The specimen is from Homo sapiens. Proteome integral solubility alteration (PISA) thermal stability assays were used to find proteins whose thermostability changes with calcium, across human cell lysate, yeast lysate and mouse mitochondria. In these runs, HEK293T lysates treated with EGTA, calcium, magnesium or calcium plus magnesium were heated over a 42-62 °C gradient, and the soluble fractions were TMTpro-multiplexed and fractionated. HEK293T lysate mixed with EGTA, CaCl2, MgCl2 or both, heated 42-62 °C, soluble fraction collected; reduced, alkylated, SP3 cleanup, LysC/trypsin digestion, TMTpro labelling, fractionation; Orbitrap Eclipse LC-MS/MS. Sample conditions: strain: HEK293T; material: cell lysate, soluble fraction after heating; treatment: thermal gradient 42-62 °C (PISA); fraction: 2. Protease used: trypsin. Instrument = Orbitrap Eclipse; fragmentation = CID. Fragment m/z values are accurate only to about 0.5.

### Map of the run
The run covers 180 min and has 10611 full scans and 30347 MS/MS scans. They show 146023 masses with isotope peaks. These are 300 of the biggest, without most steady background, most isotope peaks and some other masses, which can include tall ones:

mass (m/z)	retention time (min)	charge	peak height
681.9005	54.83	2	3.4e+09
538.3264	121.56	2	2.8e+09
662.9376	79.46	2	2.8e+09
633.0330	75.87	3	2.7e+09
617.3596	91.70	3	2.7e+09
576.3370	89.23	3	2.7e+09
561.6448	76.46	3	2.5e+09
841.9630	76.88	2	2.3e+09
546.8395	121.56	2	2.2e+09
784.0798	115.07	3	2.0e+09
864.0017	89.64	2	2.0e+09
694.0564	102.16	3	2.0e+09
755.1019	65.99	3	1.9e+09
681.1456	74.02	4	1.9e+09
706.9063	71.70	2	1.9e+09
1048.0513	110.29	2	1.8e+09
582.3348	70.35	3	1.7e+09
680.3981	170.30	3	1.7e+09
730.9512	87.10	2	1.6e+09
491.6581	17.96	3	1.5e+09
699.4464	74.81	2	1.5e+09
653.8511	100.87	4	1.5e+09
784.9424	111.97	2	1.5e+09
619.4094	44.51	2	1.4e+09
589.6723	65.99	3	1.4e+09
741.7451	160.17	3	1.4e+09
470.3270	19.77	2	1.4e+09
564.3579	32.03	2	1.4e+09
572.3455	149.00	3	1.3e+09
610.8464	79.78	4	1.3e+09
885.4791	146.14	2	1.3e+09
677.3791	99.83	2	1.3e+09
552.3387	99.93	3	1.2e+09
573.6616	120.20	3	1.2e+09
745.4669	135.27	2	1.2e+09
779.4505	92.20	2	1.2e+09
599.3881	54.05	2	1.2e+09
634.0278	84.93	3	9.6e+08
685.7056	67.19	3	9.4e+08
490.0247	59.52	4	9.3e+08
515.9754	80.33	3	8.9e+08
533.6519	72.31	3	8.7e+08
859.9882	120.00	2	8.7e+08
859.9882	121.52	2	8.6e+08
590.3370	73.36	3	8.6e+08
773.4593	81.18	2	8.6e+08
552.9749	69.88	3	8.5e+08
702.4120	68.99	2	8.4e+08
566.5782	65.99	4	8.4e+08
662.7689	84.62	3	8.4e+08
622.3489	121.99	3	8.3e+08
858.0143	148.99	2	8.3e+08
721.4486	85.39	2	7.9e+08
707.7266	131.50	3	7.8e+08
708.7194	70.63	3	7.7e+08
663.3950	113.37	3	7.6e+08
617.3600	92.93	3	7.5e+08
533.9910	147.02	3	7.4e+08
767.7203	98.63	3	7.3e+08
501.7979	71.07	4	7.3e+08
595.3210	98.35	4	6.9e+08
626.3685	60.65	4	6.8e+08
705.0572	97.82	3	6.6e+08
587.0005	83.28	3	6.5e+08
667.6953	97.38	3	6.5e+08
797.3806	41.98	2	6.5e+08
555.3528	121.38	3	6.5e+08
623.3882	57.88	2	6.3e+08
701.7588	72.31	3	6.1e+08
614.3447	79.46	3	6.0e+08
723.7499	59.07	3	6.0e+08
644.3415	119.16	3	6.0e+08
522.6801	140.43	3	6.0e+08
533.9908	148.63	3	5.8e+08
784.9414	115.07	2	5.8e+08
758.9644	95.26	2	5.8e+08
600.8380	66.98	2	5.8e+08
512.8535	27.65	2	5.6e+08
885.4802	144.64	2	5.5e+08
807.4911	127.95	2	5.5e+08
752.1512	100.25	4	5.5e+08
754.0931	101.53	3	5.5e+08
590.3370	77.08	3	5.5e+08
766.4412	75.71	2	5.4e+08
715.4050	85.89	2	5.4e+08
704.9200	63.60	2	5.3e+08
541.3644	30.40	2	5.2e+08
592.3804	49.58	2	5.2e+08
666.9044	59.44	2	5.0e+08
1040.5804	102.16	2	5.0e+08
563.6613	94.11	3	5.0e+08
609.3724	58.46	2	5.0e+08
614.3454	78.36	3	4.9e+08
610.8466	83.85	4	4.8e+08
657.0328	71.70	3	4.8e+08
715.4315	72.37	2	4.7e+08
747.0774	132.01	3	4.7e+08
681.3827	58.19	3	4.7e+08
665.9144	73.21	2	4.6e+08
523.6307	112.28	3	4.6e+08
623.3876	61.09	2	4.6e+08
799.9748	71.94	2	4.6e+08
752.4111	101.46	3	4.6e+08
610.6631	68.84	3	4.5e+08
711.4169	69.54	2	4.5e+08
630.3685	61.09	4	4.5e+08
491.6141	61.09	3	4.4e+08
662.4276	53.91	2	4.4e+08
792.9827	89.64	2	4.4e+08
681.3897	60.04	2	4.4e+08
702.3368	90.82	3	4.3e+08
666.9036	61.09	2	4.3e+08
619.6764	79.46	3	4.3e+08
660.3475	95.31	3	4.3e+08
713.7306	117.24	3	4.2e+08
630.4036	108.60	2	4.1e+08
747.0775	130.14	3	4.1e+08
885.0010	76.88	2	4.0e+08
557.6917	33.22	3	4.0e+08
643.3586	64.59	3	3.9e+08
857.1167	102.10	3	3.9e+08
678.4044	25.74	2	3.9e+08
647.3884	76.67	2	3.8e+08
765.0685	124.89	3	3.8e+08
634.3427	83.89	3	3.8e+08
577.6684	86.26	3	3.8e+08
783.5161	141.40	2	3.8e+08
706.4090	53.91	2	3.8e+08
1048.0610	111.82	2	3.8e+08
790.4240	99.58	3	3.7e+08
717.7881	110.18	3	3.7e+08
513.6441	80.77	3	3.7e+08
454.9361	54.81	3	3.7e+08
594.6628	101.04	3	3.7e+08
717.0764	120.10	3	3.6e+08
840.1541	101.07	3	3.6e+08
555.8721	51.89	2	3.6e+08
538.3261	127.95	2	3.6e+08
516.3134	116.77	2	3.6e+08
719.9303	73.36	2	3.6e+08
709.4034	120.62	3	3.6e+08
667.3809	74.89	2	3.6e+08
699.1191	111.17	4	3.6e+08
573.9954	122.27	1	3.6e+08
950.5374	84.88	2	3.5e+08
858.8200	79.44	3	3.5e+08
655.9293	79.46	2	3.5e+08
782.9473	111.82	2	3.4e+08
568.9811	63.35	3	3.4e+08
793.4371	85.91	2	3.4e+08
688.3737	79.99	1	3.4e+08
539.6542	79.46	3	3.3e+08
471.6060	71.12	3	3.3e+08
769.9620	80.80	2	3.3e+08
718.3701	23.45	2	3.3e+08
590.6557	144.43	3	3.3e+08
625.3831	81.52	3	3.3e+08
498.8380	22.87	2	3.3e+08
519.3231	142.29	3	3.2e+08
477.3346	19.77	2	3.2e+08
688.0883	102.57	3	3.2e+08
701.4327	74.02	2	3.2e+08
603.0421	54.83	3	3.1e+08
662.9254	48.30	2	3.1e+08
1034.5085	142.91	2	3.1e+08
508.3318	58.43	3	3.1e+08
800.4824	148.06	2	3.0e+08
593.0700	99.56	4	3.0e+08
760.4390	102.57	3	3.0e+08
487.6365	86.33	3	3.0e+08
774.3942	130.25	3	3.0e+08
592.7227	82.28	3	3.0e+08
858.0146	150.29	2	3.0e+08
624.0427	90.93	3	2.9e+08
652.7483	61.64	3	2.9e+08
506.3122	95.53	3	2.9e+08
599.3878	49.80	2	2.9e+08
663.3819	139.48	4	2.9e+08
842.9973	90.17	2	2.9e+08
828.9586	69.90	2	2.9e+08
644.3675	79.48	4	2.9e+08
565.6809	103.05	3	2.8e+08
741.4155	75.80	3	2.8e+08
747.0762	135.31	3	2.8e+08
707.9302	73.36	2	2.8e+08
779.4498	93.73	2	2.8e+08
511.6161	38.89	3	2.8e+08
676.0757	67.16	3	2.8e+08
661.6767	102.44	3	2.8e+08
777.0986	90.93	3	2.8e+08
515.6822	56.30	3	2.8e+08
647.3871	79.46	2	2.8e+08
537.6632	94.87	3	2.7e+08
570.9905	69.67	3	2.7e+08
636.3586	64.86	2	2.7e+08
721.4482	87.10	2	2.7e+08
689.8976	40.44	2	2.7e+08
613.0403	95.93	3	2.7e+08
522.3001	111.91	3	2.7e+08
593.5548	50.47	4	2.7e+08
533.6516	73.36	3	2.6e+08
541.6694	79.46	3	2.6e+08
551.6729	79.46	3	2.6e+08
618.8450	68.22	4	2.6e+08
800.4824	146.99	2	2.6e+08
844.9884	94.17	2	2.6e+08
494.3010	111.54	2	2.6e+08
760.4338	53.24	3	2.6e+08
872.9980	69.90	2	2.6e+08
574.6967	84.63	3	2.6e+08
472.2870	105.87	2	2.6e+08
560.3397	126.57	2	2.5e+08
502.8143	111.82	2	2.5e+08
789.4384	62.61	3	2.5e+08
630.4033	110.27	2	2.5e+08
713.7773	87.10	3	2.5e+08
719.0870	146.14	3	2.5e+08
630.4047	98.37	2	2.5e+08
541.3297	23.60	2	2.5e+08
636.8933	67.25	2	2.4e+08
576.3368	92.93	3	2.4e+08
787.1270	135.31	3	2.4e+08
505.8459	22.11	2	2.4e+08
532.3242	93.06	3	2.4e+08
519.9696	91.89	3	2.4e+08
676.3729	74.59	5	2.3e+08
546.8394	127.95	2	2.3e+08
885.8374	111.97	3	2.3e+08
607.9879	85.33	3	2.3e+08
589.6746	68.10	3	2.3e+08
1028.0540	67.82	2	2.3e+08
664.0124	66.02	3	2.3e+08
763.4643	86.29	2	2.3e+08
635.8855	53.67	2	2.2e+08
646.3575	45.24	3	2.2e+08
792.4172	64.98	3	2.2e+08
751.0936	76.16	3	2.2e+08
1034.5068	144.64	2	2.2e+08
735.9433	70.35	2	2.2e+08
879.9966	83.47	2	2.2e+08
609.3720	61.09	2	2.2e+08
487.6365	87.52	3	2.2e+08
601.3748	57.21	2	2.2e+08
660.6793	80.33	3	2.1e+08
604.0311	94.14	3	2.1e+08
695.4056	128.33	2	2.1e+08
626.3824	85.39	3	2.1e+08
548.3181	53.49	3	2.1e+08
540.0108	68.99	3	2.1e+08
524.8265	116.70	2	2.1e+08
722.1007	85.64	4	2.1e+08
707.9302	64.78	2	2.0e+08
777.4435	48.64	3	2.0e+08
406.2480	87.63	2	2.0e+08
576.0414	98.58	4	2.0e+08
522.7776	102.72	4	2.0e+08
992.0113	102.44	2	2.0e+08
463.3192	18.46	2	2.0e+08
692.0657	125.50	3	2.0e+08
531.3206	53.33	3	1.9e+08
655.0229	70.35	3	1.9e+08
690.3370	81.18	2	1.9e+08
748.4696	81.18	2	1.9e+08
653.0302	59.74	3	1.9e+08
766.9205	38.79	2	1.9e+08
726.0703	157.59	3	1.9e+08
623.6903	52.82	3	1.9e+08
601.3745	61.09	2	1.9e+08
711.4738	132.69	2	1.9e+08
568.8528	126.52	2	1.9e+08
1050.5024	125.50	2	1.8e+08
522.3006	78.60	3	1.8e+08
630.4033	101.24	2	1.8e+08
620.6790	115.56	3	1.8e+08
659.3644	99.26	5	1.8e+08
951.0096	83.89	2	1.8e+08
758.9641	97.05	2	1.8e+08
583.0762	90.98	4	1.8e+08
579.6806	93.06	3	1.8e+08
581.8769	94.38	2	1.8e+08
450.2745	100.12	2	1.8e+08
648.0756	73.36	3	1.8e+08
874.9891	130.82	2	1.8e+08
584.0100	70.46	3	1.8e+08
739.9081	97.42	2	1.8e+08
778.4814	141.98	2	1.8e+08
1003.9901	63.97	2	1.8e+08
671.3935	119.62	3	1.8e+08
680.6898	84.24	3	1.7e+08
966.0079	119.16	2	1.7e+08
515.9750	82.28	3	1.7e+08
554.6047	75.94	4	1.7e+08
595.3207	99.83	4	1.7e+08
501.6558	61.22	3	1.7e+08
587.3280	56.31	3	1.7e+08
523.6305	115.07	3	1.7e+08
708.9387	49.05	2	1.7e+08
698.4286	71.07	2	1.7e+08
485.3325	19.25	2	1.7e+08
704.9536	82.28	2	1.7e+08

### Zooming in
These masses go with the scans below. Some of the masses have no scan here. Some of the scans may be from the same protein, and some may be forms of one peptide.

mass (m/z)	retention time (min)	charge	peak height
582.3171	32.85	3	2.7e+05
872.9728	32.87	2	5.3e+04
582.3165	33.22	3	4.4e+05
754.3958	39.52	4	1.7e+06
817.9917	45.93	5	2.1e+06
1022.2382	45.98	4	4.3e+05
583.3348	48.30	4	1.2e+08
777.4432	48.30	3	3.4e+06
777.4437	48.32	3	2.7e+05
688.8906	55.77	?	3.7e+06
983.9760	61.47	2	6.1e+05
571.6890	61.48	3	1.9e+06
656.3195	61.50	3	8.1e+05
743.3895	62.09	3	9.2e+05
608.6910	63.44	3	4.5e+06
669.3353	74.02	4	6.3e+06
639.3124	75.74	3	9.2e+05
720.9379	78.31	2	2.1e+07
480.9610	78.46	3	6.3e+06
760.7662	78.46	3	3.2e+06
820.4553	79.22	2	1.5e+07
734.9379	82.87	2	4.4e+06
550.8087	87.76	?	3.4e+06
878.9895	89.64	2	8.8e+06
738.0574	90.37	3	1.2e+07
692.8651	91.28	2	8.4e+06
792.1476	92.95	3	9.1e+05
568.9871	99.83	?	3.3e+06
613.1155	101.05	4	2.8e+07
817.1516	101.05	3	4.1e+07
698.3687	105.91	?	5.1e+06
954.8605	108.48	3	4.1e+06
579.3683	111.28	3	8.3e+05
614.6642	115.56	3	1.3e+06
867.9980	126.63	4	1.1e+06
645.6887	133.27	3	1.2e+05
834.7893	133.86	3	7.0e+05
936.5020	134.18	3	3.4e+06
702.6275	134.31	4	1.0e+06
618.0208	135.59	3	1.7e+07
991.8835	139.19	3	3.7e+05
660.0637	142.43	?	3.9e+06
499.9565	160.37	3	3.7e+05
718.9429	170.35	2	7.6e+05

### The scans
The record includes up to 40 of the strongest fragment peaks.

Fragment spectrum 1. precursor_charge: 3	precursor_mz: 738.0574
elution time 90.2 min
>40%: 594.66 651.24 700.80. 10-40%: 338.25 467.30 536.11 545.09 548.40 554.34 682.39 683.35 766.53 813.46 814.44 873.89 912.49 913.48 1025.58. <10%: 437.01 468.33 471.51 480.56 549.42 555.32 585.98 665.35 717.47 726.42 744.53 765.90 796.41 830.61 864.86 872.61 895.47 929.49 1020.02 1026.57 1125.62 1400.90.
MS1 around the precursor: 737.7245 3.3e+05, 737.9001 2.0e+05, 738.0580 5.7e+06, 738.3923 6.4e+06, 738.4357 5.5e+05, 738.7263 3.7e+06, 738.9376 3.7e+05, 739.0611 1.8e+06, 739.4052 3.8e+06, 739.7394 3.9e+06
Ion assignments: 338.25 y2+; 467.30 y3+; 554.34 y4+; 682.39 y5+; 813.46 y6+; 912.49 y7+; 1025.58 y8+; 548.40 b3+; 744.53 b5+; 872.61 b6+; 437.01 b6++; 545.09 b8++; 594.66 b9++; 651.24 b10++; 700.80 b11++; 765.90 b12++; 873.89 b14++; 665.35 y5-NH3+; 796.41 y6-NH3+; 895.47 y7-NH3+; 536.11 b8-H2O++; 468.33 y3+ iso1; 549.42 b3+ iso1; 555.32 y4+ iso1; 683.35 y5+ iso1; 814.44 y6+ iso1; 1026.57 y8+ iso1
Interpretation: [TMTpro]-ATAPVQSEVLVMQSEYR (0.99)
Protein: Msx2-interacting protein (SPEN, Q96T58)

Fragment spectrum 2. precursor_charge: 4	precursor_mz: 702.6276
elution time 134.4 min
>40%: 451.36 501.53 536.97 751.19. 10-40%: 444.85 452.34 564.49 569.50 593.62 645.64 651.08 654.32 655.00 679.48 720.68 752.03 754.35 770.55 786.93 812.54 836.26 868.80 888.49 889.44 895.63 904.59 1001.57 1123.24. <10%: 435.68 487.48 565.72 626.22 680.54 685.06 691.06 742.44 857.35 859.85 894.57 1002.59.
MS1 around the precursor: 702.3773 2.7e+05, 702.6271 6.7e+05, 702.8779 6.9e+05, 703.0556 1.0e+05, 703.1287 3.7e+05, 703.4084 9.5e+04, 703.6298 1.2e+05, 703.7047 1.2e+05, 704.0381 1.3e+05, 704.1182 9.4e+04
Ion assignments: 451.36 y1+; 564.49 y2+; 679.48 y3+; 894.57 y5+; 569.50 y7++; 654.32 y9++; 754.35 y11++; 868.80 y13++; 888.49 b7+; 1001.57 b8+; 501.53 b8++; 536.97 b9++; 651.08 b11++; 751.19 b13++; 836.26 b15++; 770.55 b14-H2O++; 452.34 y1+ iso1; 680.54 y3+ iso1; 889.44 b7+ iso1; 1002.59 b8+ iso1
Interpretation: [TMTpro]-GGEDGPAIAIDLSGINETNDLK[TMTpro] (0.99)
Protein: Plastin-1 (PLS1, Q14651)

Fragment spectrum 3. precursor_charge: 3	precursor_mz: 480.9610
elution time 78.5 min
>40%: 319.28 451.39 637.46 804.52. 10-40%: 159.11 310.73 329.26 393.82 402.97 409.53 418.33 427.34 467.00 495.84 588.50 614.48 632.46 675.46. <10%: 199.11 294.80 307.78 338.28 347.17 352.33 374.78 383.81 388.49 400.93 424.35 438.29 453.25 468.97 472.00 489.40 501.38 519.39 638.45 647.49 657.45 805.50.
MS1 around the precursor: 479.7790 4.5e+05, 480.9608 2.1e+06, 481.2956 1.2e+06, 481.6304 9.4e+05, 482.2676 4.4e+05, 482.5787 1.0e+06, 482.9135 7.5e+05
Ion assignments: 451.39 y1+; 637.46 y2+; 319.28 y2++; 383.81 y3++; 427.34 y4++; 489.40 b2+; 588.50 b3+; 675.46 b4+; 338.28 b4++; 804.52 b5+; 402.97 b5++; 495.84 b6++; 418.33 y4-H2O++; 657.45 b4-H2O+; 329.26 b4-H2O++; 393.82 b5-H2O++; 159.11 W immonium; 638.45 y2+ iso1; 805.50 b5+ iso1
Interpretation: [TMTpro]-ALVSEWK[TMTpro] (0.99)
Protein: DNA damage-binding protein 1 (DDB1, Q16531)

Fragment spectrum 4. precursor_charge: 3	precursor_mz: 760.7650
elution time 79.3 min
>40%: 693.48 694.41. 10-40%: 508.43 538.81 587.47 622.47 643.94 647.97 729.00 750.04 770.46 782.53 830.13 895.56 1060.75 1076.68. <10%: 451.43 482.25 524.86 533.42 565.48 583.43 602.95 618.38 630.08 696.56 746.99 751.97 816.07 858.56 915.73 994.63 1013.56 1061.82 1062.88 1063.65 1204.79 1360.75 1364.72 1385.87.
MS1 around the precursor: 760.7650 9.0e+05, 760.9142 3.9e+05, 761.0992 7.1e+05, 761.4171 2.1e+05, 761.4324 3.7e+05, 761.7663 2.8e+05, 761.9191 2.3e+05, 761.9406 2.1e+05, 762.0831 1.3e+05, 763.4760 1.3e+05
Ion assignments: 451.43 y1+; 565.48 y2+; 622.47 y3+; 782.53 y4+; 895.56 y5+; 994.63 y6+; 1204.79 y8+; 602.95 y8++; 482.25 b5++; 1076.68 b6+; 538.81 b6++; 587.47 b7++; 643.94 b8++; 1385.87 b9+; 693.48 b9++; 750.04 b10++; 830.13 b11++; 858.56 b12++; 915.73 b13++
Interpretation: [TMTpro]-RVC[Carbamidomethyl]ENIPIVLC[Carbamidomethyl]GNK[TMTpro] (0.99)
Protein: GTP-binding nuclear protein Ran (RAN, P62826)

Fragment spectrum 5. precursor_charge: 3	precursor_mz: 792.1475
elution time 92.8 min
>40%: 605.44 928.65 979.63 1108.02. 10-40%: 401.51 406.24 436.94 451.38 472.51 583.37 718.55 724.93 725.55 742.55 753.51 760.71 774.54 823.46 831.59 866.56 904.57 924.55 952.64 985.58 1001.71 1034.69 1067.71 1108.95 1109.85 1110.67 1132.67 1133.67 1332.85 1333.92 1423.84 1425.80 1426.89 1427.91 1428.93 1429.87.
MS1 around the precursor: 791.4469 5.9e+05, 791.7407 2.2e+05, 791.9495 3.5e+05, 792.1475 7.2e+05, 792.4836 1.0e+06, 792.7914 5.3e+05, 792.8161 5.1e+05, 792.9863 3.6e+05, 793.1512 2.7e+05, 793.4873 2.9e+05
Ion assignments: 904.57 y5+; 1132.67 y7+; 1332.85 y9+; 823.46 y13++; 985.58 y16++; 406.24 b1+; 436.94 b6++
Interpretation: [TMTpro]-TPVQAAAVSIVEK[TMTpro]PVTR (0.90)
Protein: Msx2-interacting protein (SPEN, Q96T58)

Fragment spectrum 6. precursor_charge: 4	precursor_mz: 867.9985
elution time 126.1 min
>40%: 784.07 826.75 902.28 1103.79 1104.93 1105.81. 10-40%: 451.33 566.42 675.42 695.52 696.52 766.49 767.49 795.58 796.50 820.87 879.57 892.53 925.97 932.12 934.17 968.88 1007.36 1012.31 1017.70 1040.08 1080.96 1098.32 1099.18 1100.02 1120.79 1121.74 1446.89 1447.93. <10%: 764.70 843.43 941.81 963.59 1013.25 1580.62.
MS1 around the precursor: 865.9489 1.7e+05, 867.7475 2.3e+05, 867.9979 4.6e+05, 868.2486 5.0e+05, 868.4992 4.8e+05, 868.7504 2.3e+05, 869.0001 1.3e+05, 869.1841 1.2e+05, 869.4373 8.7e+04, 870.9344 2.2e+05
Ion assignments: 451.33 y1+; 566.42 y2+; 695.52 y3+; 766.49 y4+; 879.57 y5+; 1120.79 y7+; 675.42 y9++; 1446.89 y10+; 1040.08 y13++; 892.53 y15+++; 1017.70 y18+++; 795.58 b4+; 1012.31 b9++; 784.07 b12+++; 826.75 b13+++; 902.28 b15+++; 925.97 b16+++; 1007.36 b18+++; 696.52 y3+ iso1; 767.49 y4+ iso1; 796.50 b4+ iso1; 1447.93 y10+ iso1
Interpretation: [TMTpro]-DFLDK[TMTpro]YSLK[TMTpro]PNDQILAEDK[TMTpro] (0.99)
Protein: Adenosine kinase (ADK, P55263)

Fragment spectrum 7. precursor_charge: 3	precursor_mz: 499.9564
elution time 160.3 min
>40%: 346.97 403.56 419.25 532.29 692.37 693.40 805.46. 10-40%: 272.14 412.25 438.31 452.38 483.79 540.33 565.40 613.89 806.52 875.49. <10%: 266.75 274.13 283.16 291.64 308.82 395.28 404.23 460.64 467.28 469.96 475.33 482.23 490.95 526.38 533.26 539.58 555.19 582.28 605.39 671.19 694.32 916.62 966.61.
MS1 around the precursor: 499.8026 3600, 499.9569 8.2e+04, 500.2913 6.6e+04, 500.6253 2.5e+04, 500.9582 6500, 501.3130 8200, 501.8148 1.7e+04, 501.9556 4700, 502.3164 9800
Ion assignments: 272.14 y2+; 419.25 y3+; 532.29 y4+; 266.75 y4++; 692.37 y5+; 346.97 y5++; 805.46 y6+; 467.28 y7++; 452.38 b1+; 565.40 b2+; 283.16 b2++; 693.40 b3+; 966.61 b5+; 483.79 b5++; 540.33 b6++; 613.89 b7++; 403.56 y6++ or b4++; 533.26 y4+ iso1; 694.32 b3+ iso1
Interpretation: [TMTpro]-FLQLC[Carbamidomethyl]IFPR (0.99)
Protein: THO complex subunit 2 (THOC2, Q8NI27)

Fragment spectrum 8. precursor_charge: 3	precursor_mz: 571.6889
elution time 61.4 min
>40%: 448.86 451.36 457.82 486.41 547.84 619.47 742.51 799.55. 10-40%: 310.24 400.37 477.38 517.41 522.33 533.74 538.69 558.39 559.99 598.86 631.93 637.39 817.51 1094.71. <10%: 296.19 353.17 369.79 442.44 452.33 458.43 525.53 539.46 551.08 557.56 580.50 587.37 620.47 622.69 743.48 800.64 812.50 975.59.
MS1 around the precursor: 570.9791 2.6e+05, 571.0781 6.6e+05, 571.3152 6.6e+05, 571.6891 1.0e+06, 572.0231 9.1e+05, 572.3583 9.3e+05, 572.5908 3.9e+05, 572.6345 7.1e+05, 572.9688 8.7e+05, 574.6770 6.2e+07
Ion assignments: 451.36 y1+; 522.33 y2+; 619.47 y3+; 310.24 y3++; 817.51 y5+; 457.82 y6++; 486.41 y7++; 598.86 y9++; 517.41 b2+; 742.51 b4+; 799.55 b5+; 448.86 b6++; 1094.71 b8+; 547.84 b8++; 631.93 b10++; 477.38 y7-H2O++; 975.59 b7-H2O+; 587.37 b9-H2O++; 400.37 b5++ or y5-H2O++; 452.33 y1+ iso1; 620.47 y3+ iso1; 743.48 b4+ iso1; 800.64 b5+ iso1
Interpretation: [TMTpro]-VLPQGPPTPAK[TMTpro] (0.99)
Protein: Codanin-1 (CDAN1, Q8IWY9)

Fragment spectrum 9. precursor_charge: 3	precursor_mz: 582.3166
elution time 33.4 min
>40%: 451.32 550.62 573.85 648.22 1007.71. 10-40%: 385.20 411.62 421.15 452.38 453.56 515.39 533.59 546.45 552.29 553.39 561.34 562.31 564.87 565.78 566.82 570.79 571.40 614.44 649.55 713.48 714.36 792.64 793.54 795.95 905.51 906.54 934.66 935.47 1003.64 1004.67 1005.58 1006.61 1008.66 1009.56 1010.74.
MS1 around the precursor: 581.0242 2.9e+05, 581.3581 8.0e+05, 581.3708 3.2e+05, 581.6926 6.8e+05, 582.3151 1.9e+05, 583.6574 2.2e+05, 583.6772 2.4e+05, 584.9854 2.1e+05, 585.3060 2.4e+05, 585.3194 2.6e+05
Ion assignments: 451.32 y1+; 552.29 y2+; 562.31 b3+; 905.51 b6+; 453.56 b6++; 533.59 b7++; 648.22 b9++; 452.38 y1+ iso1
Interpretation: [TMTpro]-AADETLC[Carbamidomethyl]QTK[TMTpro] (0.98)
Protein: DNA ligase 3 (LIG3, P49916)

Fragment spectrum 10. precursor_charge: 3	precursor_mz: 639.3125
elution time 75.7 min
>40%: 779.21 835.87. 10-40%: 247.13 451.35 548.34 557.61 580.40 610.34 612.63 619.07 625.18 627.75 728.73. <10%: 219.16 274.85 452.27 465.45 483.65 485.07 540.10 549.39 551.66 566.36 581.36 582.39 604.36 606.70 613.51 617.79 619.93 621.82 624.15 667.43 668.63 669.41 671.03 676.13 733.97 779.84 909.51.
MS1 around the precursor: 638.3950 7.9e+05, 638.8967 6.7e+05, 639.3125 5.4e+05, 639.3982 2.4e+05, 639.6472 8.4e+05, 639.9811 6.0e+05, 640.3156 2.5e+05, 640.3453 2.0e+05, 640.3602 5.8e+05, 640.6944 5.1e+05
Ion assignments: 451.35 y1+; 548.34 y2+; 274.85 y2++; 540.10 y6++; 671.03 y8++; 728.73 y9++; 779.21 y10++; 835.87 y11++; 557.61 y11+++; 247.13 b2+; 619.07 b10++; 604.36 y7-H2O++; 610.34 b10-H2O++; 219.16 a2+; 452.27 y1+ iso1; 549.39 y2+ iso1
Interpretation: VFITDDFHDM[Oxidation]MPK[TMTpro] (0.85); or VFITDDFHDMM[Oxidation]PK[TMTpro] (0.15)
Protein: Endoplasmin (HSP90B1, P14625)

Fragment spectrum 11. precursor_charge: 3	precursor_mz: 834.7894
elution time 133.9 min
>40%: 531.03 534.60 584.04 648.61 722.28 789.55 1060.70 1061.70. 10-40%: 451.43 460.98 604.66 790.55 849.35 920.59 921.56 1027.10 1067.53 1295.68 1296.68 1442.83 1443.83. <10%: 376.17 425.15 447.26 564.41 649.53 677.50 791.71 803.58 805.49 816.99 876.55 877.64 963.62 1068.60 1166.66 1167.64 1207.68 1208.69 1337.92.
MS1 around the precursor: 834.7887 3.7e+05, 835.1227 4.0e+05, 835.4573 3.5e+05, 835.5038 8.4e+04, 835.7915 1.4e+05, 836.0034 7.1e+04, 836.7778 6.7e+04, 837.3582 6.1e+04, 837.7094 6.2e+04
Ion assignments: 451.43 y1+; 564.41 y2+; 789.55 y4+; 876.55 y5+; 963.62 y6+; 1060.70 y7+; 531.03 y7++; 1207.68 y8+; 604.66 y8++; 849.35 b5+; 920.59 b6+; 460.98 b6++; 1067.53 b7+; 534.60 b7++; 1166.66 b8+; 584.04 b8++; 1295.68 b9+; 648.61 b9++; 1442.83 b10+; 722.28 b10++; 790.55 y4+ iso1; 921.56 b6+ iso1; 1061.70 y7+ iso1; 1068.60 b7+ iso1; 1167.64 b8+ iso1; 1443.83 b10+ iso1
Interpretation: [TMTpro]-C[Carbamidomethyl]SPTVAFVEFPSSPQLK[TMTpro] (0.99)
Protein: LIM and calponin homology domains-containing protein 1 (LIMCH1, Q9UPQ0)

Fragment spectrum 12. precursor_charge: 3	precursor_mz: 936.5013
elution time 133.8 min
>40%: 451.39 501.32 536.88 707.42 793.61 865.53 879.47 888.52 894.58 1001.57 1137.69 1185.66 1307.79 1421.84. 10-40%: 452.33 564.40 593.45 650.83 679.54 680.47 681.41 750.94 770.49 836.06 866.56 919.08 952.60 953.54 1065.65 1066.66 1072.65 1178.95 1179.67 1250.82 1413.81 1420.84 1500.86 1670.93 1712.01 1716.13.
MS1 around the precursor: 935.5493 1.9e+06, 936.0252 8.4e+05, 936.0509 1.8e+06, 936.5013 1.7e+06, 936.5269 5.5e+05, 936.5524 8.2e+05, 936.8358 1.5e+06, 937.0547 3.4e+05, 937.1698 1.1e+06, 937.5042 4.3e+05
Same neutral mass as scan 2, in a different charge state. The peaks in common include that scan's b8+, b11++, b13++, b15++, y1+, y2+, y3+ and y5+.
Ion assignments: 451.39 y1+; 564.40 y2+; 679.54 y3+; 793.61 y4+; 894.58 y5+; 1137.69 y7+; 1250.82 y8+; 1307.79 y9+; 888.52 b7+; 1001.57 b8+; 1072.65 b9+; 1185.66 b10+; 593.45 b10++; 650.83 b11++; 1413.81 b12+; 707.42 b12++; 1500.86 b13+; 750.94 b13++; 1670.93 b15+; 836.06 b15++; 1178.95 b21++; 770.49 b14-H2O++; 452.33 y1+ iso1
Interpretation: [TMTpro]-GGEDGPAIAIDLSGINETNDLK[TMTpro] (0.99)
Protein: Plastin-1 (PLS1, Q14651)

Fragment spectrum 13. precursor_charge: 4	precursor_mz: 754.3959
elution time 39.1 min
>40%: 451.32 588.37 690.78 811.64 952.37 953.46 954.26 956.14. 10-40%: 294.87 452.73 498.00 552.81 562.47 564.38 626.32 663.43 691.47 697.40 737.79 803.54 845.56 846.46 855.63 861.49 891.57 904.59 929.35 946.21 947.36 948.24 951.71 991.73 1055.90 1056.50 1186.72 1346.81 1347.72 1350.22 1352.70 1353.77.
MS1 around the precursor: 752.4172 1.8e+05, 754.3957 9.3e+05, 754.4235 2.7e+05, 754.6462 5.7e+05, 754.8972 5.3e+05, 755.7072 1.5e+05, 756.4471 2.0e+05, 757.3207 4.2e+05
Ion assignments: 451.32 y1+; 588.37 y2+; 294.87 y2++; 803.54 y5+; 904.59 y6+; 452.73 y6++; 552.81 y8++; 697.40 y10++; 946.21 y15++; 737.79 b1+; 498.00 b3++; 562.47 b4++; 626.32 b6++; 690.78 b7++; 811.64 b9++; 891.57 b10++; 956.14 b11++; 991.73 b12++; 1055.90 b13++; 855.63 b18+++
Interpretation: [TMTpro]-K[TMTpro]QEEGAEIQC[Carbamidomethyl]EAETGGTHK[TMTpro] (0.99)
Protein: Transcription termination factor 2 (TTF2, Q9UNY4)

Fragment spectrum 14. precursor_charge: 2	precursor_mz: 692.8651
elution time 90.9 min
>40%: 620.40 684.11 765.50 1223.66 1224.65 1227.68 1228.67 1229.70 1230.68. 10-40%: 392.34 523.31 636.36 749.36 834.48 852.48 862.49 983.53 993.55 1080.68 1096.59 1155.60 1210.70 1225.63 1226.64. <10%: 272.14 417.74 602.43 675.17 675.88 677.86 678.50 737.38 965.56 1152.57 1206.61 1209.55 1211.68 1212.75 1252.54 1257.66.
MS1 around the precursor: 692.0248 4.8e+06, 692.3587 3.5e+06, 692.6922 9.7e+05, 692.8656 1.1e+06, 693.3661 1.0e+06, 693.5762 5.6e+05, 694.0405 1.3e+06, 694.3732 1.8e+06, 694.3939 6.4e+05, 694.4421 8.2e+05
Ion assignments: 620.40 y5+; 749.36 y6+; 862.49 y7+; 993.55 y8+; 392.34 b1+; 523.31 b2+; 636.36 b3+; 765.50 b4+; 852.48 b5+; 983.53 b6+; 1096.59 b7+; 1210.70 b8+; 272.14 y2-NH3+; 602.43 y5-H2O+; 834.48 b5-H2O+; 965.56 b6-H2O+; 737.38 a4+; 684.11 prec-H2O++; 1211.68 b8+ iso1
Interpretation: [TMTpro]-SMLESMLNR (0.99)
Protein: Zinc finger MYM-type protein 3 (ZMYM3, Q14202)

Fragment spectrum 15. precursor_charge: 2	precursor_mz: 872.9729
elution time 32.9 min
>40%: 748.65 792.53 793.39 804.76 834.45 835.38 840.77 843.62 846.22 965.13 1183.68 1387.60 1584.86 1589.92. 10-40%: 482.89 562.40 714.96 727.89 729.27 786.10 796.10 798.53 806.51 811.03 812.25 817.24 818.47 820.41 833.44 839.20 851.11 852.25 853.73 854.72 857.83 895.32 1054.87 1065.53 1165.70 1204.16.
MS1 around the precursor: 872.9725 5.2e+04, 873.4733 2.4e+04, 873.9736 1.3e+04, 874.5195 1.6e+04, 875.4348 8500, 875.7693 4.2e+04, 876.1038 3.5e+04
Ion assignments: 840.77 y4+; 1054.87 y6+; 1183.68 y7+; 562.40 b3+; 792.53 b5+; 1065.53 b7+; 1165.70 y7-H2O+ or a8+
Interpretation: [TMTpro]-AADETLC[Carbamidomethyl]QTK[TMTpro] (0.90)
Protein: DNA ligase 3 (LIG3, P49916)

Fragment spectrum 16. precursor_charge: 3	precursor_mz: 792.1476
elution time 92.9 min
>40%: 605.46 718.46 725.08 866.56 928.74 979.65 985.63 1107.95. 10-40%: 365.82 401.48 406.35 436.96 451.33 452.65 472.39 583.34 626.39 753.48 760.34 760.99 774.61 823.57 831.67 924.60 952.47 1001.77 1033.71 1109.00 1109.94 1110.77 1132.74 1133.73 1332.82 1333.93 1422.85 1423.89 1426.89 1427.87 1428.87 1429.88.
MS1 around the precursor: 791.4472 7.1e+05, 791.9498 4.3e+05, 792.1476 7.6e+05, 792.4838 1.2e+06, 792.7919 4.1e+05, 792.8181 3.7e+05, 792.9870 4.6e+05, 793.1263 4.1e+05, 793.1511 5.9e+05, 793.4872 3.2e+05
Same precursor as scan 5 and at about the same time. Shared peaks include that scan's b1+, b6++, y7+ and y9+.
Ion assignments: 472.39 y4+; 1033.71 y6+; 1132.74 y7+; 1332.82 y9+; 406.35 b1+; 365.82 b4++; 401.48 b5++; 436.96 b6++; 952.47 b13++; 1333.93 y9+ iso1
Interpretation: [TMTpro]-TPVQAAAVSIVEK[TMTpro]PVTR (0.90)
Protein: Msx2-interacting protein (SPEN, Q96T58)

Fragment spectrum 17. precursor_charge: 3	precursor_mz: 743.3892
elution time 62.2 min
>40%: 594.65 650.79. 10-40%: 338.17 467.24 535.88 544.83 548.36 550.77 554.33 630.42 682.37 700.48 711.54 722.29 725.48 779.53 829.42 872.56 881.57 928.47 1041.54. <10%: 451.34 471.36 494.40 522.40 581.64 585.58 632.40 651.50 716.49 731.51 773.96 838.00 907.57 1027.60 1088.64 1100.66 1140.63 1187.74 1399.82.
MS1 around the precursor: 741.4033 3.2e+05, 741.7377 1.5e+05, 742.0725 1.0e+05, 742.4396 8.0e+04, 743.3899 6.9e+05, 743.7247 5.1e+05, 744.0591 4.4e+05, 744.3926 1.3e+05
Relative to scan 1, the neutral mass is about 16.00 Da heavier. The peaks in common include that scan's b8++, b9++, b10++, b11++, y2+, y3+, y4+ and y5+. Shifted by that mass, divided by the ion's charge: scan 1's b12++ to 773.96, b14++ to 881.57, y6+ to 829.42, y7+ to 928.47, y8+ to 1041.54.
Ion assignments: 338.17 y2+; 467.24 y3+; 554.33 y4+; 682.37 y5+; 829.42 y6+; 928.47 y7+; 1041.54 y8+; 1140.63 y9+; 548.36 b3+; 872.56 b6+; 1088.64 b8+; 544.83 b8++; 1187.74 b9+; 594.65 b9++; 650.79 b10++; 1399.82 b11+; 700.48 b11++; 773.96 b12++; 838.00 b13++; 881.57 b14++; 1027.60 b16++; 535.88 b8-H2O++; 585.58 b9-H2O++; 716.49 a5+
Interpretation: [TMTpro]-ATAPVQSEVLVM[Oxidation]QSEYR (0.99)
Protein: Msx2-interacting protein (SPEN, Q96T58)

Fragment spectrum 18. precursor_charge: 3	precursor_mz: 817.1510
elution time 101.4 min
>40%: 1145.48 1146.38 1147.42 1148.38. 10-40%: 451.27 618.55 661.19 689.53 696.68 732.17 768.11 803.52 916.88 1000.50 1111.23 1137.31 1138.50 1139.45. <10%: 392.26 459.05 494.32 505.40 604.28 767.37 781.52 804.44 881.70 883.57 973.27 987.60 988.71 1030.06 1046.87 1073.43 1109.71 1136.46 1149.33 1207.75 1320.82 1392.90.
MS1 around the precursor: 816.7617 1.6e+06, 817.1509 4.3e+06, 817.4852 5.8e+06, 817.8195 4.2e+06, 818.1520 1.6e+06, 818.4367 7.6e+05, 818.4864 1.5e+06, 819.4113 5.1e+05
Ion assignments: 451.27 y1+; 883.57 y2+; 1046.87 y3+; 1320.82 y5+; 661.19 y5++; 696.68 y6++; 732.17 y7++; 767.37 y8++; 916.88 y11++; 973.27 y12++; 1030.06 y13++; 392.26 b1+; 505.40 b2+; 618.55 b3+; 689.53 b4+; 803.52 b5+; 459.05 b6++; 987.60 b7+; 494.32 b7++; 1000.50 b13++; 804.44 b5+ iso1
Interpretation: [TMTpro]-SLIANLAAANC[Carbamidomethyl]YK[TMTpro]K[TMTpro] (0.99)
Protein: Adenosine kinase (ADK, P55263)

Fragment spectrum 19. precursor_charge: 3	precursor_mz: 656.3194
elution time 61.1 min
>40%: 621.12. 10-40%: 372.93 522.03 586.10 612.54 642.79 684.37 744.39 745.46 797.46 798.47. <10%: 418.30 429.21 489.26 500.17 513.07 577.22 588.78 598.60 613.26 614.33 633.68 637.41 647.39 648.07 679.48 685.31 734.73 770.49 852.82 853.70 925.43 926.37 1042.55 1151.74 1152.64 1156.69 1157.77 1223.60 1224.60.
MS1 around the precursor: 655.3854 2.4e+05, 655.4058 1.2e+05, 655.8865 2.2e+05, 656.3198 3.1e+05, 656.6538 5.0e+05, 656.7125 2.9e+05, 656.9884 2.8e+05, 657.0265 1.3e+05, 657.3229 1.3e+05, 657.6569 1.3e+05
Ion assignments: 418.30 y4+; 489.26 y5+; 647.39 y7+; 744.39 y8+; 372.93 y8++; 1042.55 y12+; 522.03 y12++; 586.10 y13++; 642.79 y14++; 429.21 b4+; 500.17 b5+; 613.26 b6+; 684.37 b7+; 797.46 b8+; 925.43 b9+; 1223.60 b13+; 612.54 b13++; 614.33 b6+ iso1; 685.31 b7+ iso1; 745.46 y8+ iso1
Interpretation: [Acetyl]-ADEAALALQPGGSPSAAGADR (0.99)
Protein: NAD-dependent protein deacetylase sirtuin-1 (SIRT1, Q96EB6)

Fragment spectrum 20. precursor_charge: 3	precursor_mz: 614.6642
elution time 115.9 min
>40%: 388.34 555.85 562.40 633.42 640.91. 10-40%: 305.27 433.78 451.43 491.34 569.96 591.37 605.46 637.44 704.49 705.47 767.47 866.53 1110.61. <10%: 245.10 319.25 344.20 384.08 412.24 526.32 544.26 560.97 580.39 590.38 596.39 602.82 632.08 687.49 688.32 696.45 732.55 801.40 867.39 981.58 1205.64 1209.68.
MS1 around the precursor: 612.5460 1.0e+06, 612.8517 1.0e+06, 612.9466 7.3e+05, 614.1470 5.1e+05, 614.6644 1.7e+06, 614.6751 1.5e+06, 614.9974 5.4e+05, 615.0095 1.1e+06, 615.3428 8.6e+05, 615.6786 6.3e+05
Ion assignments: 451.43 y1+; 580.39 y2+; 637.44 y3+; 319.25 y3++; 412.24 y5++; 526.32 y7++; 569.96 y8++; 591.37 b5+; 704.49 b6+; 1205.64 b11+; 632.08 b12++; 696.45 b13++; 562.40 y2-H2O+; 560.97 y8-H2O++
Interpretation: YTLNVLSDLGEGEK[TMTpro] (0.99)
Protein: Plastin-1 (PLS1, Q14651)

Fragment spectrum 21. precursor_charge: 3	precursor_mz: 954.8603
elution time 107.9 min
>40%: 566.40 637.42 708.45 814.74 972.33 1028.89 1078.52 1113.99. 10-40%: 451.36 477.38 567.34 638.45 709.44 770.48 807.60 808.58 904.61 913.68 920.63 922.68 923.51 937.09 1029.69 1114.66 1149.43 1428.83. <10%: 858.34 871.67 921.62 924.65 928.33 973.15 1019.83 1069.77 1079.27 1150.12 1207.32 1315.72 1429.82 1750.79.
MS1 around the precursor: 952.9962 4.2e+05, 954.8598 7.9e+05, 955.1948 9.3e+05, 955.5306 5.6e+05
Ion assignments: 451.36 y1+; 566.40 y2+; 637.42 y3+; 708.45 y4+; 807.60 y5+; 920.63 y6+; 477.38 b2+; 770.48 b5+; 871.67 b6+; 1315.72 b10+; 1428.83 b11+; 814.74 b13++; 858.34 b14++; 922.68 b15++; 972.33 b16++; 1028.89 b17++; 1078.52 b18++; 1113.99 b19++; 1149.43 b20++; 913.68 b15-H2O++; 567.34 y2+ iso1; 638.45 y3+ iso1; 709.44 y4+ iso1; 808.58 y5+ iso1; 921.62 y6+ iso1; 1429.82 b11+ iso1
Interpretation: [TMTpro]-TAPPVTNNSEIQASEVLVAADK[TMTpro] (0.99)
Protein: Msx2-interacting protein (SPEN, Q96T58)

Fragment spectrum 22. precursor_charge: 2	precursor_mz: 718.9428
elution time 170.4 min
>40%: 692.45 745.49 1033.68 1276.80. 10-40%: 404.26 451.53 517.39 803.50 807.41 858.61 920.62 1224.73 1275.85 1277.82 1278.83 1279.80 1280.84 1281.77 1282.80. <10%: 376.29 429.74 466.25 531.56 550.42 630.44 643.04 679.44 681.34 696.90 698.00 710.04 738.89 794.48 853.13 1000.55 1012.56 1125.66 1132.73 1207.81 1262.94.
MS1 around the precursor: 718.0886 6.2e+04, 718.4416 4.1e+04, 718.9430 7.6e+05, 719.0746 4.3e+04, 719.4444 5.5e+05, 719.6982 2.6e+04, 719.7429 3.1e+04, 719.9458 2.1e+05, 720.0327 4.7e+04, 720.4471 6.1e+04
Ion assignments: 692.45 y6+; 807.41 y7+; 920.62 y8+; 1033.68 y9+; 517.39 b2+; 630.44 b3+; 745.49 b4+; 858.61 b5+; 1262.94 b9+; 376.29 a1+; 404.26 b1+ or y7++; 710.04 prec-H2O++
Interpretation: [TMTpro]-VLLDIFTGVR (0.99)
Protein: DNA ligase 3 (LIG3, P49916)

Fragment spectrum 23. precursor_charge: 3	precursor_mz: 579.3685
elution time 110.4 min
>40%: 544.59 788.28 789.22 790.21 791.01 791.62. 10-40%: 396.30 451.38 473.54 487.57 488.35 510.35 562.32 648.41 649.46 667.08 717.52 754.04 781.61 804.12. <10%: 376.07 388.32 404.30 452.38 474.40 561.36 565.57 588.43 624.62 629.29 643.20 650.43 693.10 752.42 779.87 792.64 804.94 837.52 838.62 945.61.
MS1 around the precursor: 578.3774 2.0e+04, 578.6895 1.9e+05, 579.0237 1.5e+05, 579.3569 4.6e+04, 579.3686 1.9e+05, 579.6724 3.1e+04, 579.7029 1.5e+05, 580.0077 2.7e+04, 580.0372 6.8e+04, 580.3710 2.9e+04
Ion assignments: 791.62 y4+; 396.30 y4++; 510.35 y6++; 667.08 y9++; 404.30 b1+; 588.43 b3+; 717.52 b4+; 945.61 b6+; 473.54 b6++; 565.57 b8++; 781.61 b9++; 792.64 y4+ iso1
Interpretation: [TMTpro]-VLAEVEALK[TMTpro]R (0.98)
Protein: Prolyl hydroxylase EGLN2 (EGLN2, Q96KS0)

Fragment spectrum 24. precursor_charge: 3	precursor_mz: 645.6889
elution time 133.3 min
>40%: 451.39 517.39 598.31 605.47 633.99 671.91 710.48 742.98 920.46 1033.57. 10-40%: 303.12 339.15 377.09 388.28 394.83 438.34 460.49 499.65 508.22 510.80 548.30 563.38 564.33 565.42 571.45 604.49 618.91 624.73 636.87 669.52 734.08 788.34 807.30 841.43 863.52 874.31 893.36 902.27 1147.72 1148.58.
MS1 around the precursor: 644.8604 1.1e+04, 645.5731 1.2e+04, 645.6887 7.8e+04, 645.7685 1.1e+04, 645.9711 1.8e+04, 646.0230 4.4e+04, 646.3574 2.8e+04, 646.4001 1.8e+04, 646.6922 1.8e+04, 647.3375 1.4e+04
Ion assignments: 451.39 y1+; 598.31 y2+; 788.34 y3+; 394.83 y3++; 902.27 y4+; 710.48 b3+; 807.30 b4+; 920.46 b5+; 1033.57 b6+; 517.39 b6++; 1147.72 b7+; 742.98 b9++; 563.38 b2-H2O+; 734.08 b9-H2O++; 508.22 y5++ or b6-H2O++; 1148.58 b7+ iso1
Interpretation: [TMTpro]-EFEPLLNW[Trp->Kynurenin]M[Oxidation]K[TMTpro] (0.90)
Protein: Endoplasmin (HSP90B1, P14625)

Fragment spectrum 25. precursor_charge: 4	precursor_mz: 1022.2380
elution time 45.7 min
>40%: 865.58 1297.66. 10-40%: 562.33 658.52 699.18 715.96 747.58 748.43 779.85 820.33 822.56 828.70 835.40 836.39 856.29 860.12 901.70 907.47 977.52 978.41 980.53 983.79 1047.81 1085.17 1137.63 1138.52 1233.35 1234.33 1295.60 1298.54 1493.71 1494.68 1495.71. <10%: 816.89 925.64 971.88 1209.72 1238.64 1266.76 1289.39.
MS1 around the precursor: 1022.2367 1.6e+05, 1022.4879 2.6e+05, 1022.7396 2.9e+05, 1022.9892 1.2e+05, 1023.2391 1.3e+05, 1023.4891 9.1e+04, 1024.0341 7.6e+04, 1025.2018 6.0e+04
Ion assignments: 562.33 y5+; 835.40 y7+; 977.52 y9+; 1137.63 y10+; 1238.64 y11+; 1295.60 y12+; 1493.71 y14+; 747.58 y14++; 658.52 b7++; 715.96 b8++; 820.33 b10++; 901.70 b11++; 1047.81 b13++; 779.85 b15+++; 1233.35 b16++; 865.58 b17+++; 1266.76 b29+++; 1138.52 y10+ iso1; 1494.68 y14+ iso1
Interpretation: [TMTpro]-K[TMTpro]AAEAHVDAHYYEQNEQPTGTC[Carbamidomethyl]AAC[Carbamidomethyl]ITGDNR (0.99)
Protein: Adenosine kinase (ADK, P55263)

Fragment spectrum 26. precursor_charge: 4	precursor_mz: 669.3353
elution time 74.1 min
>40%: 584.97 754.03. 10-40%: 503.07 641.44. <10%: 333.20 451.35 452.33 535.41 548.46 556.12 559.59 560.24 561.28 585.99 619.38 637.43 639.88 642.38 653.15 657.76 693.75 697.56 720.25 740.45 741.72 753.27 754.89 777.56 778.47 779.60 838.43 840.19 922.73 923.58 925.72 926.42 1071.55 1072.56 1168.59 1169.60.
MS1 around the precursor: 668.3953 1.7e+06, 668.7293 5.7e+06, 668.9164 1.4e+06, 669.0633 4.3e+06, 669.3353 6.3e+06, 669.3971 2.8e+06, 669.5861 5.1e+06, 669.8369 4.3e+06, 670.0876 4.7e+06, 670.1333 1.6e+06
Ion assignments: 740.45 y6+; 1071.55 y9+; 1168.59 y10+; 584.97 y10++; 697.56 y12++; 641.44 b8++; 754.03 b10++; 503.07 b10+++; 1072.56 y9+ iso1; 1169.60 y10+ iso1
Interpretation: [TMTpro]-DVHHEPVYPQPPFSYSDLSR (0.90)
Protein: DNA polymerase alpha subunit B (POLA2, Q14181)

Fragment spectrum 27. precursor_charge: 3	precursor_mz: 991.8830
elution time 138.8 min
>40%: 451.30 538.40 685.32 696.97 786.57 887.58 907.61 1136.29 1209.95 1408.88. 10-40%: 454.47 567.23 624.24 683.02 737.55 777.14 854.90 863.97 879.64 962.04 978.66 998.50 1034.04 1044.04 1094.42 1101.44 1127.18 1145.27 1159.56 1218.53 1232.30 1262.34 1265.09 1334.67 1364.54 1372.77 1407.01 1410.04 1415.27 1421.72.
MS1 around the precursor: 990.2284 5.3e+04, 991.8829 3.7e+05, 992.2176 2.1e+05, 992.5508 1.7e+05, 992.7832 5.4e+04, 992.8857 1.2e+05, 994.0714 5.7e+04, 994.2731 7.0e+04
Ion assignments: 451.30 y1+; 538.40 y2+; 685.32 y3+; 786.57 y4+; 887.58 y5+; 624.24 y8++; 1334.67 y9+; 1421.72 y10+; 1034.04 y15++; 737.55 b1+; 454.47 b3++; 567.23 b5++; 696.97 b7++; 777.14 b8++; 863.97 b10++; 1044.04 b13++; 1094.42 b14++; 1145.27 b15++; 1218.53 b16++; 1262.34 b17++; 854.90 b10-H2O++; 978.66 b12-H2O++; 1136.29 b15-H2O++; 879.64 a3+; 907.61 b3+ or b11++
Interpretation: [TMTpro]-K[TMTpro]GLPQLFC[Carbamidomethyl]SSSC[Carbamidomethyl]LTTFSK[TMTpro] (0.99)
Protein: Zinc finger MYM-type protein 3 (ZMYM3, Q14202)

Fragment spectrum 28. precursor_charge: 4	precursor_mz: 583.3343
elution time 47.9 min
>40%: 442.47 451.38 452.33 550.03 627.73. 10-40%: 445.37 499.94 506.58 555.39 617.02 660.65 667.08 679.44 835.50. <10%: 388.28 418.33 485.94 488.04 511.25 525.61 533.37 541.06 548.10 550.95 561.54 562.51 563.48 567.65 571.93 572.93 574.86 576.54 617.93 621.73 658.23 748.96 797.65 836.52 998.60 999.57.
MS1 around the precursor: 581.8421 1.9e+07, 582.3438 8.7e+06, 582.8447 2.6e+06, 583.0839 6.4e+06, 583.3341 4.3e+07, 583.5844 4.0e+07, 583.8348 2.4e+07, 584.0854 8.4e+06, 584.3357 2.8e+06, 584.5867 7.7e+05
Ion assignments: 451.38 y1+; 442.47 y2++; 506.58 y3++; 550.03 y4++; 667.08 y6++; 445.37 y6+++; 533.37 b2+; 835.50 b5+; 998.60 b6+; 499.94 b6++; 617.02 b8++; 660.65 b9++; 836.52 b5+ iso1; 999.57 b6+ iso1
Interpretation: [TMTpro]-DISTNYYASQK[TMTpro]K[TMTpro] (0.99)
Protein: Endoplasmin (HSP90B1, P14625)

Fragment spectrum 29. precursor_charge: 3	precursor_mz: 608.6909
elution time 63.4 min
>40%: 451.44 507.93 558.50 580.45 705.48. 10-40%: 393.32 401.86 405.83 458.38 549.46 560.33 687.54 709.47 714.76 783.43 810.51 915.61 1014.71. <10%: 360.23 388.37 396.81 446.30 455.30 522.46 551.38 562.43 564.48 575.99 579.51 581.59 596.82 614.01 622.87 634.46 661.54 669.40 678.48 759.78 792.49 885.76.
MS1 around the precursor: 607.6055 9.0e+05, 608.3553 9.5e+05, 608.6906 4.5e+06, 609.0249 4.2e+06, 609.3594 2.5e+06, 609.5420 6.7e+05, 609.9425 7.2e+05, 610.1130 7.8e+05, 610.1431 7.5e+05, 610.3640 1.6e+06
Ion assignments: 451.44 y1+; 580.45 y2+; 709.47 y3+; 810.51 y4+; 405.83 y4++; 455.30 y5++; 560.33 y7++; 634.46 b3+; 705.48 b4+; 401.86 b5++; 915.61 b6+; 458.38 b6++; 1014.71 b7+; 507.93 b7++; 558.50 b8++; 622.87 b9++; 562.43 y2-H2O+; 792.49 y4-H2O+; 446.30 y5-H2O++; 551.38 y7-H2O++; 549.46 b8-H2O++; 614.01 b9-H2O++; 678.48 b10-H2O++; 687.54 b10++ or b4-H2O+; 581.59 y2+ iso1
Interpretation: [TMTpro]-TVEAPLVTEEK[TMTpro] (0.99)
Protein: Msx2-interacting protein (SPEN, Q96T58)

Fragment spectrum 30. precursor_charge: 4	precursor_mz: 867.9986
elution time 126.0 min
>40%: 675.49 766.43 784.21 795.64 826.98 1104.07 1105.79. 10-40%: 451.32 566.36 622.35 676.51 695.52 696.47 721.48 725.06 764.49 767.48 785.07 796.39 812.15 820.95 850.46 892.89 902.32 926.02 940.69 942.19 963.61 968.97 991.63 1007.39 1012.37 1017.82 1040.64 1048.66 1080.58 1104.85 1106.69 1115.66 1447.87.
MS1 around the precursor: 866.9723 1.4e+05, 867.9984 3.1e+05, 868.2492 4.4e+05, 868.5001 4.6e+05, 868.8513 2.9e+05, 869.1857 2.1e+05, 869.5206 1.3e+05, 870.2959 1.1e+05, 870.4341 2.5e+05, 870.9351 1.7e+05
The same precursor as scan 6 and at about the same time. Shared peaks include scan 6's b9++, b12+++, b15+++, y1+, y2+, y3+, y4+ and y9++.
Ion assignments: 451.32 y1+; 566.36 y2+; 695.52 y3+; 766.43 y4+; 675.49 y9++; 1012.37 b9++; 784.21 b12+++; 902.32 b15+++
Interpretation: [TMTpro]-DFLDK[TMTpro]YSLK[TMTpro]PNDQILAEDK[TMTpro] (0.90)
Protein: Adenosine kinase (ADK, P55263)

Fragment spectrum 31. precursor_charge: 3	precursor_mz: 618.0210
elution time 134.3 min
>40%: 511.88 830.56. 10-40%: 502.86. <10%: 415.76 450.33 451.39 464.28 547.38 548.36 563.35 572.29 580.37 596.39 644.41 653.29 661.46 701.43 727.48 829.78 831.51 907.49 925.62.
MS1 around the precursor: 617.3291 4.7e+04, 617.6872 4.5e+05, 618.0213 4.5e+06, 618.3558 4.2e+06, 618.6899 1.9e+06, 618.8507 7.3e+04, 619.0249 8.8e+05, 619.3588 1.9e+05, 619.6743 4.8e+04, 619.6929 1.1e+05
Ion assignments: 451.39 y1+; 580.37 y2+; 727.48 y3+; 925.62 y5+; 511.88 y6++; 547.38 b2+; 644.41 b3+; 830.56 b4+; 464.28 b5++; 907.49 y5-H2O+; 502.86 y6-H2O++; 548.36 b2+ iso1; 831.51 b4+ iso1
Interpretation: [TMTpro]-ELPWPPTFEK[TMTpro] (0.99)
Protein: Dipeptidyl peptidase 3 (DPP3, Q9NY33)

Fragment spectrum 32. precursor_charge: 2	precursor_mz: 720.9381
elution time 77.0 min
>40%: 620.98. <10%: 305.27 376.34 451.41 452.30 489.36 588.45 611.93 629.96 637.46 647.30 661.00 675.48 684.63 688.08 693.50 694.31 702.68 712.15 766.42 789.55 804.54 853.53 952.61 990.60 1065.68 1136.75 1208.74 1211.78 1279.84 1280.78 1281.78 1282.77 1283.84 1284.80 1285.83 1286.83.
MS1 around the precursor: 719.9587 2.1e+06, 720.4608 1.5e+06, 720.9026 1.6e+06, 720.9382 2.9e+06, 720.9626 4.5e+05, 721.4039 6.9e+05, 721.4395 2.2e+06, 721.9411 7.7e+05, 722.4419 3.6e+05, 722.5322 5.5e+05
Same neutral mass as scan 3, at another charge, but 2 min earlier. The peaks in common include that scan's b2+, b3+, b4+, b5+, y1+ and y2+.
Ion assignments: 451.41 y1+; 637.46 y2+; 766.42 y3+; 853.53 y4+; 952.61 y5+; 1065.68 y6+; 376.34 b1+; 489.36 b2+; 588.45 b3+; 675.48 b4+; 804.54 b5+; 990.60 b6+; 712.15 prec-H2O++; 452.30 y1+ iso1
Interpretation: [TMTpro]-ALVSEWK[TMTpro] (0.99)
Protein: DNA damage-binding protein 1 (DDB1, Q16531)

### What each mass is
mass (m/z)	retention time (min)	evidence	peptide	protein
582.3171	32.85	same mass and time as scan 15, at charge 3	[TMTpro]-AADETLC[Carbamidomethyl]QTK[TMTpro]	LIG3
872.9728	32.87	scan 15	[TMTpro]-AADETLC[Carbamidomethyl]QTK[TMTpro]	LIG3
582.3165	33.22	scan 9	[TMTpro]-AADETLC[Carbamidomethyl]QTK[TMTpro]	LIG3
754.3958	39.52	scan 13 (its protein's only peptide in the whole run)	[TMTpro]-K[TMTpro]QEEGAEIQC[Carbamidomethyl]EAETGGTHK[TMTpro]	TTF2 (rests on one peptide)
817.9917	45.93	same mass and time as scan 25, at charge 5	[TMTpro]-K[TMTpro]AAEAHVDAHYYEQNEQPTGTC[Carbamidomethyl]AAC[Carbamidomethyl]ITGDNR	ADK
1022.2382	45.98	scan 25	[TMTpro]-K[TMTpro]AAEAHVDAHYYEQNEQPTGTC[Carbamidomethyl]AAC[Carbamidomethyl]ITGDNR	ADK
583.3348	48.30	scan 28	[TMTpro]-DISTNYYASQK[TMTpro]K[TMTpro]	HSP90B1
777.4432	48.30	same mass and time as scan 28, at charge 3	[TMTpro]-DISTNYYASQK[TMTpro]K[TMTpro]	HSP90B1
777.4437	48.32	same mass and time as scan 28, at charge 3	[TMTpro]-DISTNYYASQK[TMTpro]K[TMTpro]	HSP90B1
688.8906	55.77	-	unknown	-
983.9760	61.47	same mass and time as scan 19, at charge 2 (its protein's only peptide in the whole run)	[Acetyl]-ADEAALALQPGGSPSAAGADR	SIRT1 (rests on one peptide)
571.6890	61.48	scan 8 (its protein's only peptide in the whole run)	[TMTpro]-VLPQGPPTPAK[TMTpro]	CDAN1 (rests on one peptide)
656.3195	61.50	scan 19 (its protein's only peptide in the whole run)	[Acetyl]-ADEAALALQPGGSPSAAGADR	SIRT1 (rests on one peptide)
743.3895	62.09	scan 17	[TMTpro]-ATAPVQSEVLVM[Oxidation]QSEYR	SPEN
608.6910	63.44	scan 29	[TMTpro]-TVEAPLVTEEK[TMTpro]	SPEN
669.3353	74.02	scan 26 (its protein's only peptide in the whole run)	[TMTpro]-DVHHEPVYPQPPFSYSDLSR	POLA2 (rests on one peptide)
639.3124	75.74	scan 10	VFITDDFHDM[Oxidation]MPK[TMTpro] (site uncertain)	HSP90B1
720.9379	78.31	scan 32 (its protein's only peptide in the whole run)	[TMTpro]-ALVSEWK[TMTpro]	DDB1 (rests on one peptide)
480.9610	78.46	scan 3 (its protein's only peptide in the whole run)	[TMTpro]-ALVSEWK[TMTpro]	DDB1 (rests on one peptide)
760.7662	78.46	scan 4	[TMTpro]-RVC[Carbamidomethyl]ENIPIVLC[Carbamidomethyl]GNK[TMTpro]	RAN
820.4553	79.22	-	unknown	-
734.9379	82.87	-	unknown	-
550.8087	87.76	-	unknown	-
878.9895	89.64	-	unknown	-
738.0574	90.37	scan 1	[TMTpro]-ATAPVQSEVLVMQSEYR	SPEN
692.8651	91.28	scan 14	[TMTpro]-SMLESMLNR	ZMYM3
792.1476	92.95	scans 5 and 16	[TMTpro]-TPVQAAAVSIVEK[TMTpro]PVTR	SPEN
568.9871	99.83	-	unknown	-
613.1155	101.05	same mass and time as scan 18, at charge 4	[TMTpro]-SLIANLAAANC[Carbamidomethyl]YK[TMTpro]K[TMTpro]	ADK
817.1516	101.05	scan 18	[TMTpro]-SLIANLAAANC[Carbamidomethyl]YK[TMTpro]K[TMTpro]	ADK
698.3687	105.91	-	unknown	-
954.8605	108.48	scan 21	[TMTpro]-TAPPVTNNSEIQASEVLVAADK[TMTpro]	SPEN
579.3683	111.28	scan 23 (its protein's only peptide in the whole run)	[TMTpro]-VLAEVEALK[TMTpro]R	EGLN2 (rests on one peptide)
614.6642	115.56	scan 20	YTLNVLSDLGEGEK[TMTpro]	PLS1
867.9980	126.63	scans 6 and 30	[TMTpro]-DFLDK[TMTpro]YSLK[TMTpro]PNDQILAEDK[TMTpro]	ADK
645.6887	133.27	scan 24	[TMTpro]-EFEPLLNW[Trp->Kynurenin]M[Oxidation]K[TMTpro]	HSP90B1
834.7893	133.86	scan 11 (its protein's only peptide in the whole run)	[TMTpro]-C[Carbamidomethyl]SPTVAFVEFPSSPQLK[TMTpro]	LIMCH1 (rests on one peptide)
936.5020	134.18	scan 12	[TMTpro]-GGEDGPAIAIDLSGINETNDLK[TMTpro]	PLS1
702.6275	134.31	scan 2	[TMTpro]-GGEDGPAIAIDLSGINETNDLK[TMTpro]	PLS1
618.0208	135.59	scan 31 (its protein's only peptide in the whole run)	[TMTpro]-ELPWPPTFEK[TMTpro]	DPP3 (rests on one peptide)
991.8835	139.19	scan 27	[TMTpro]-K[TMTpro]GLPQLFC[Carbamidomethyl]SSSC[Carbamidomethyl]LTTFSK[TMTpro]	ZMYM3
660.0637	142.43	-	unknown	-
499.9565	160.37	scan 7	[TMTpro]-FLQLC[Carbamidomethyl]IFPR	THOC2
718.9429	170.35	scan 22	[TMTpro]-VLLDIFTGVR	LIG3

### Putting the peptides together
- Scans 1, 5, 16, 17, 21 and 29: 4 peptides of Msx2-interacting protein (SPEN, Q96T58). These scans cover residues 1662-1672, 1826-1842, 2586-2607 and 3169-3185 of its 3664 residues.
- Scans 2, 12 and 20: 2 peptides of Plastin-1 (PLS1, Q14651). These scans cover residues 312-333 and 503-516 of its 629 residues.
- Scans 6, 18, 25 and 30: 3 peptides of Adenosine kinase (ADK, P55263). These scans cover residues 43-61 and 119-163 of its 362 residues.
- Scans 9, 15 and 22: 2 peptides of DNA ligase 3 (LIG3, P49916). These scans cover residues 923-942 of its 1009 residues.
- Scans 10, 24 and 28: 3 peptides of Endoplasmin (HSP90B1, P14625). These scans cover residues 416-428, 614-623 and 672-683 of its 803 residues.
- Scans 14 and 27: 2 peptides of Zinc finger MYM-type protein 3 (ZMYM3, Q14202). These scans cover residues 328-345 and 1342-1350 of its 1370 residues.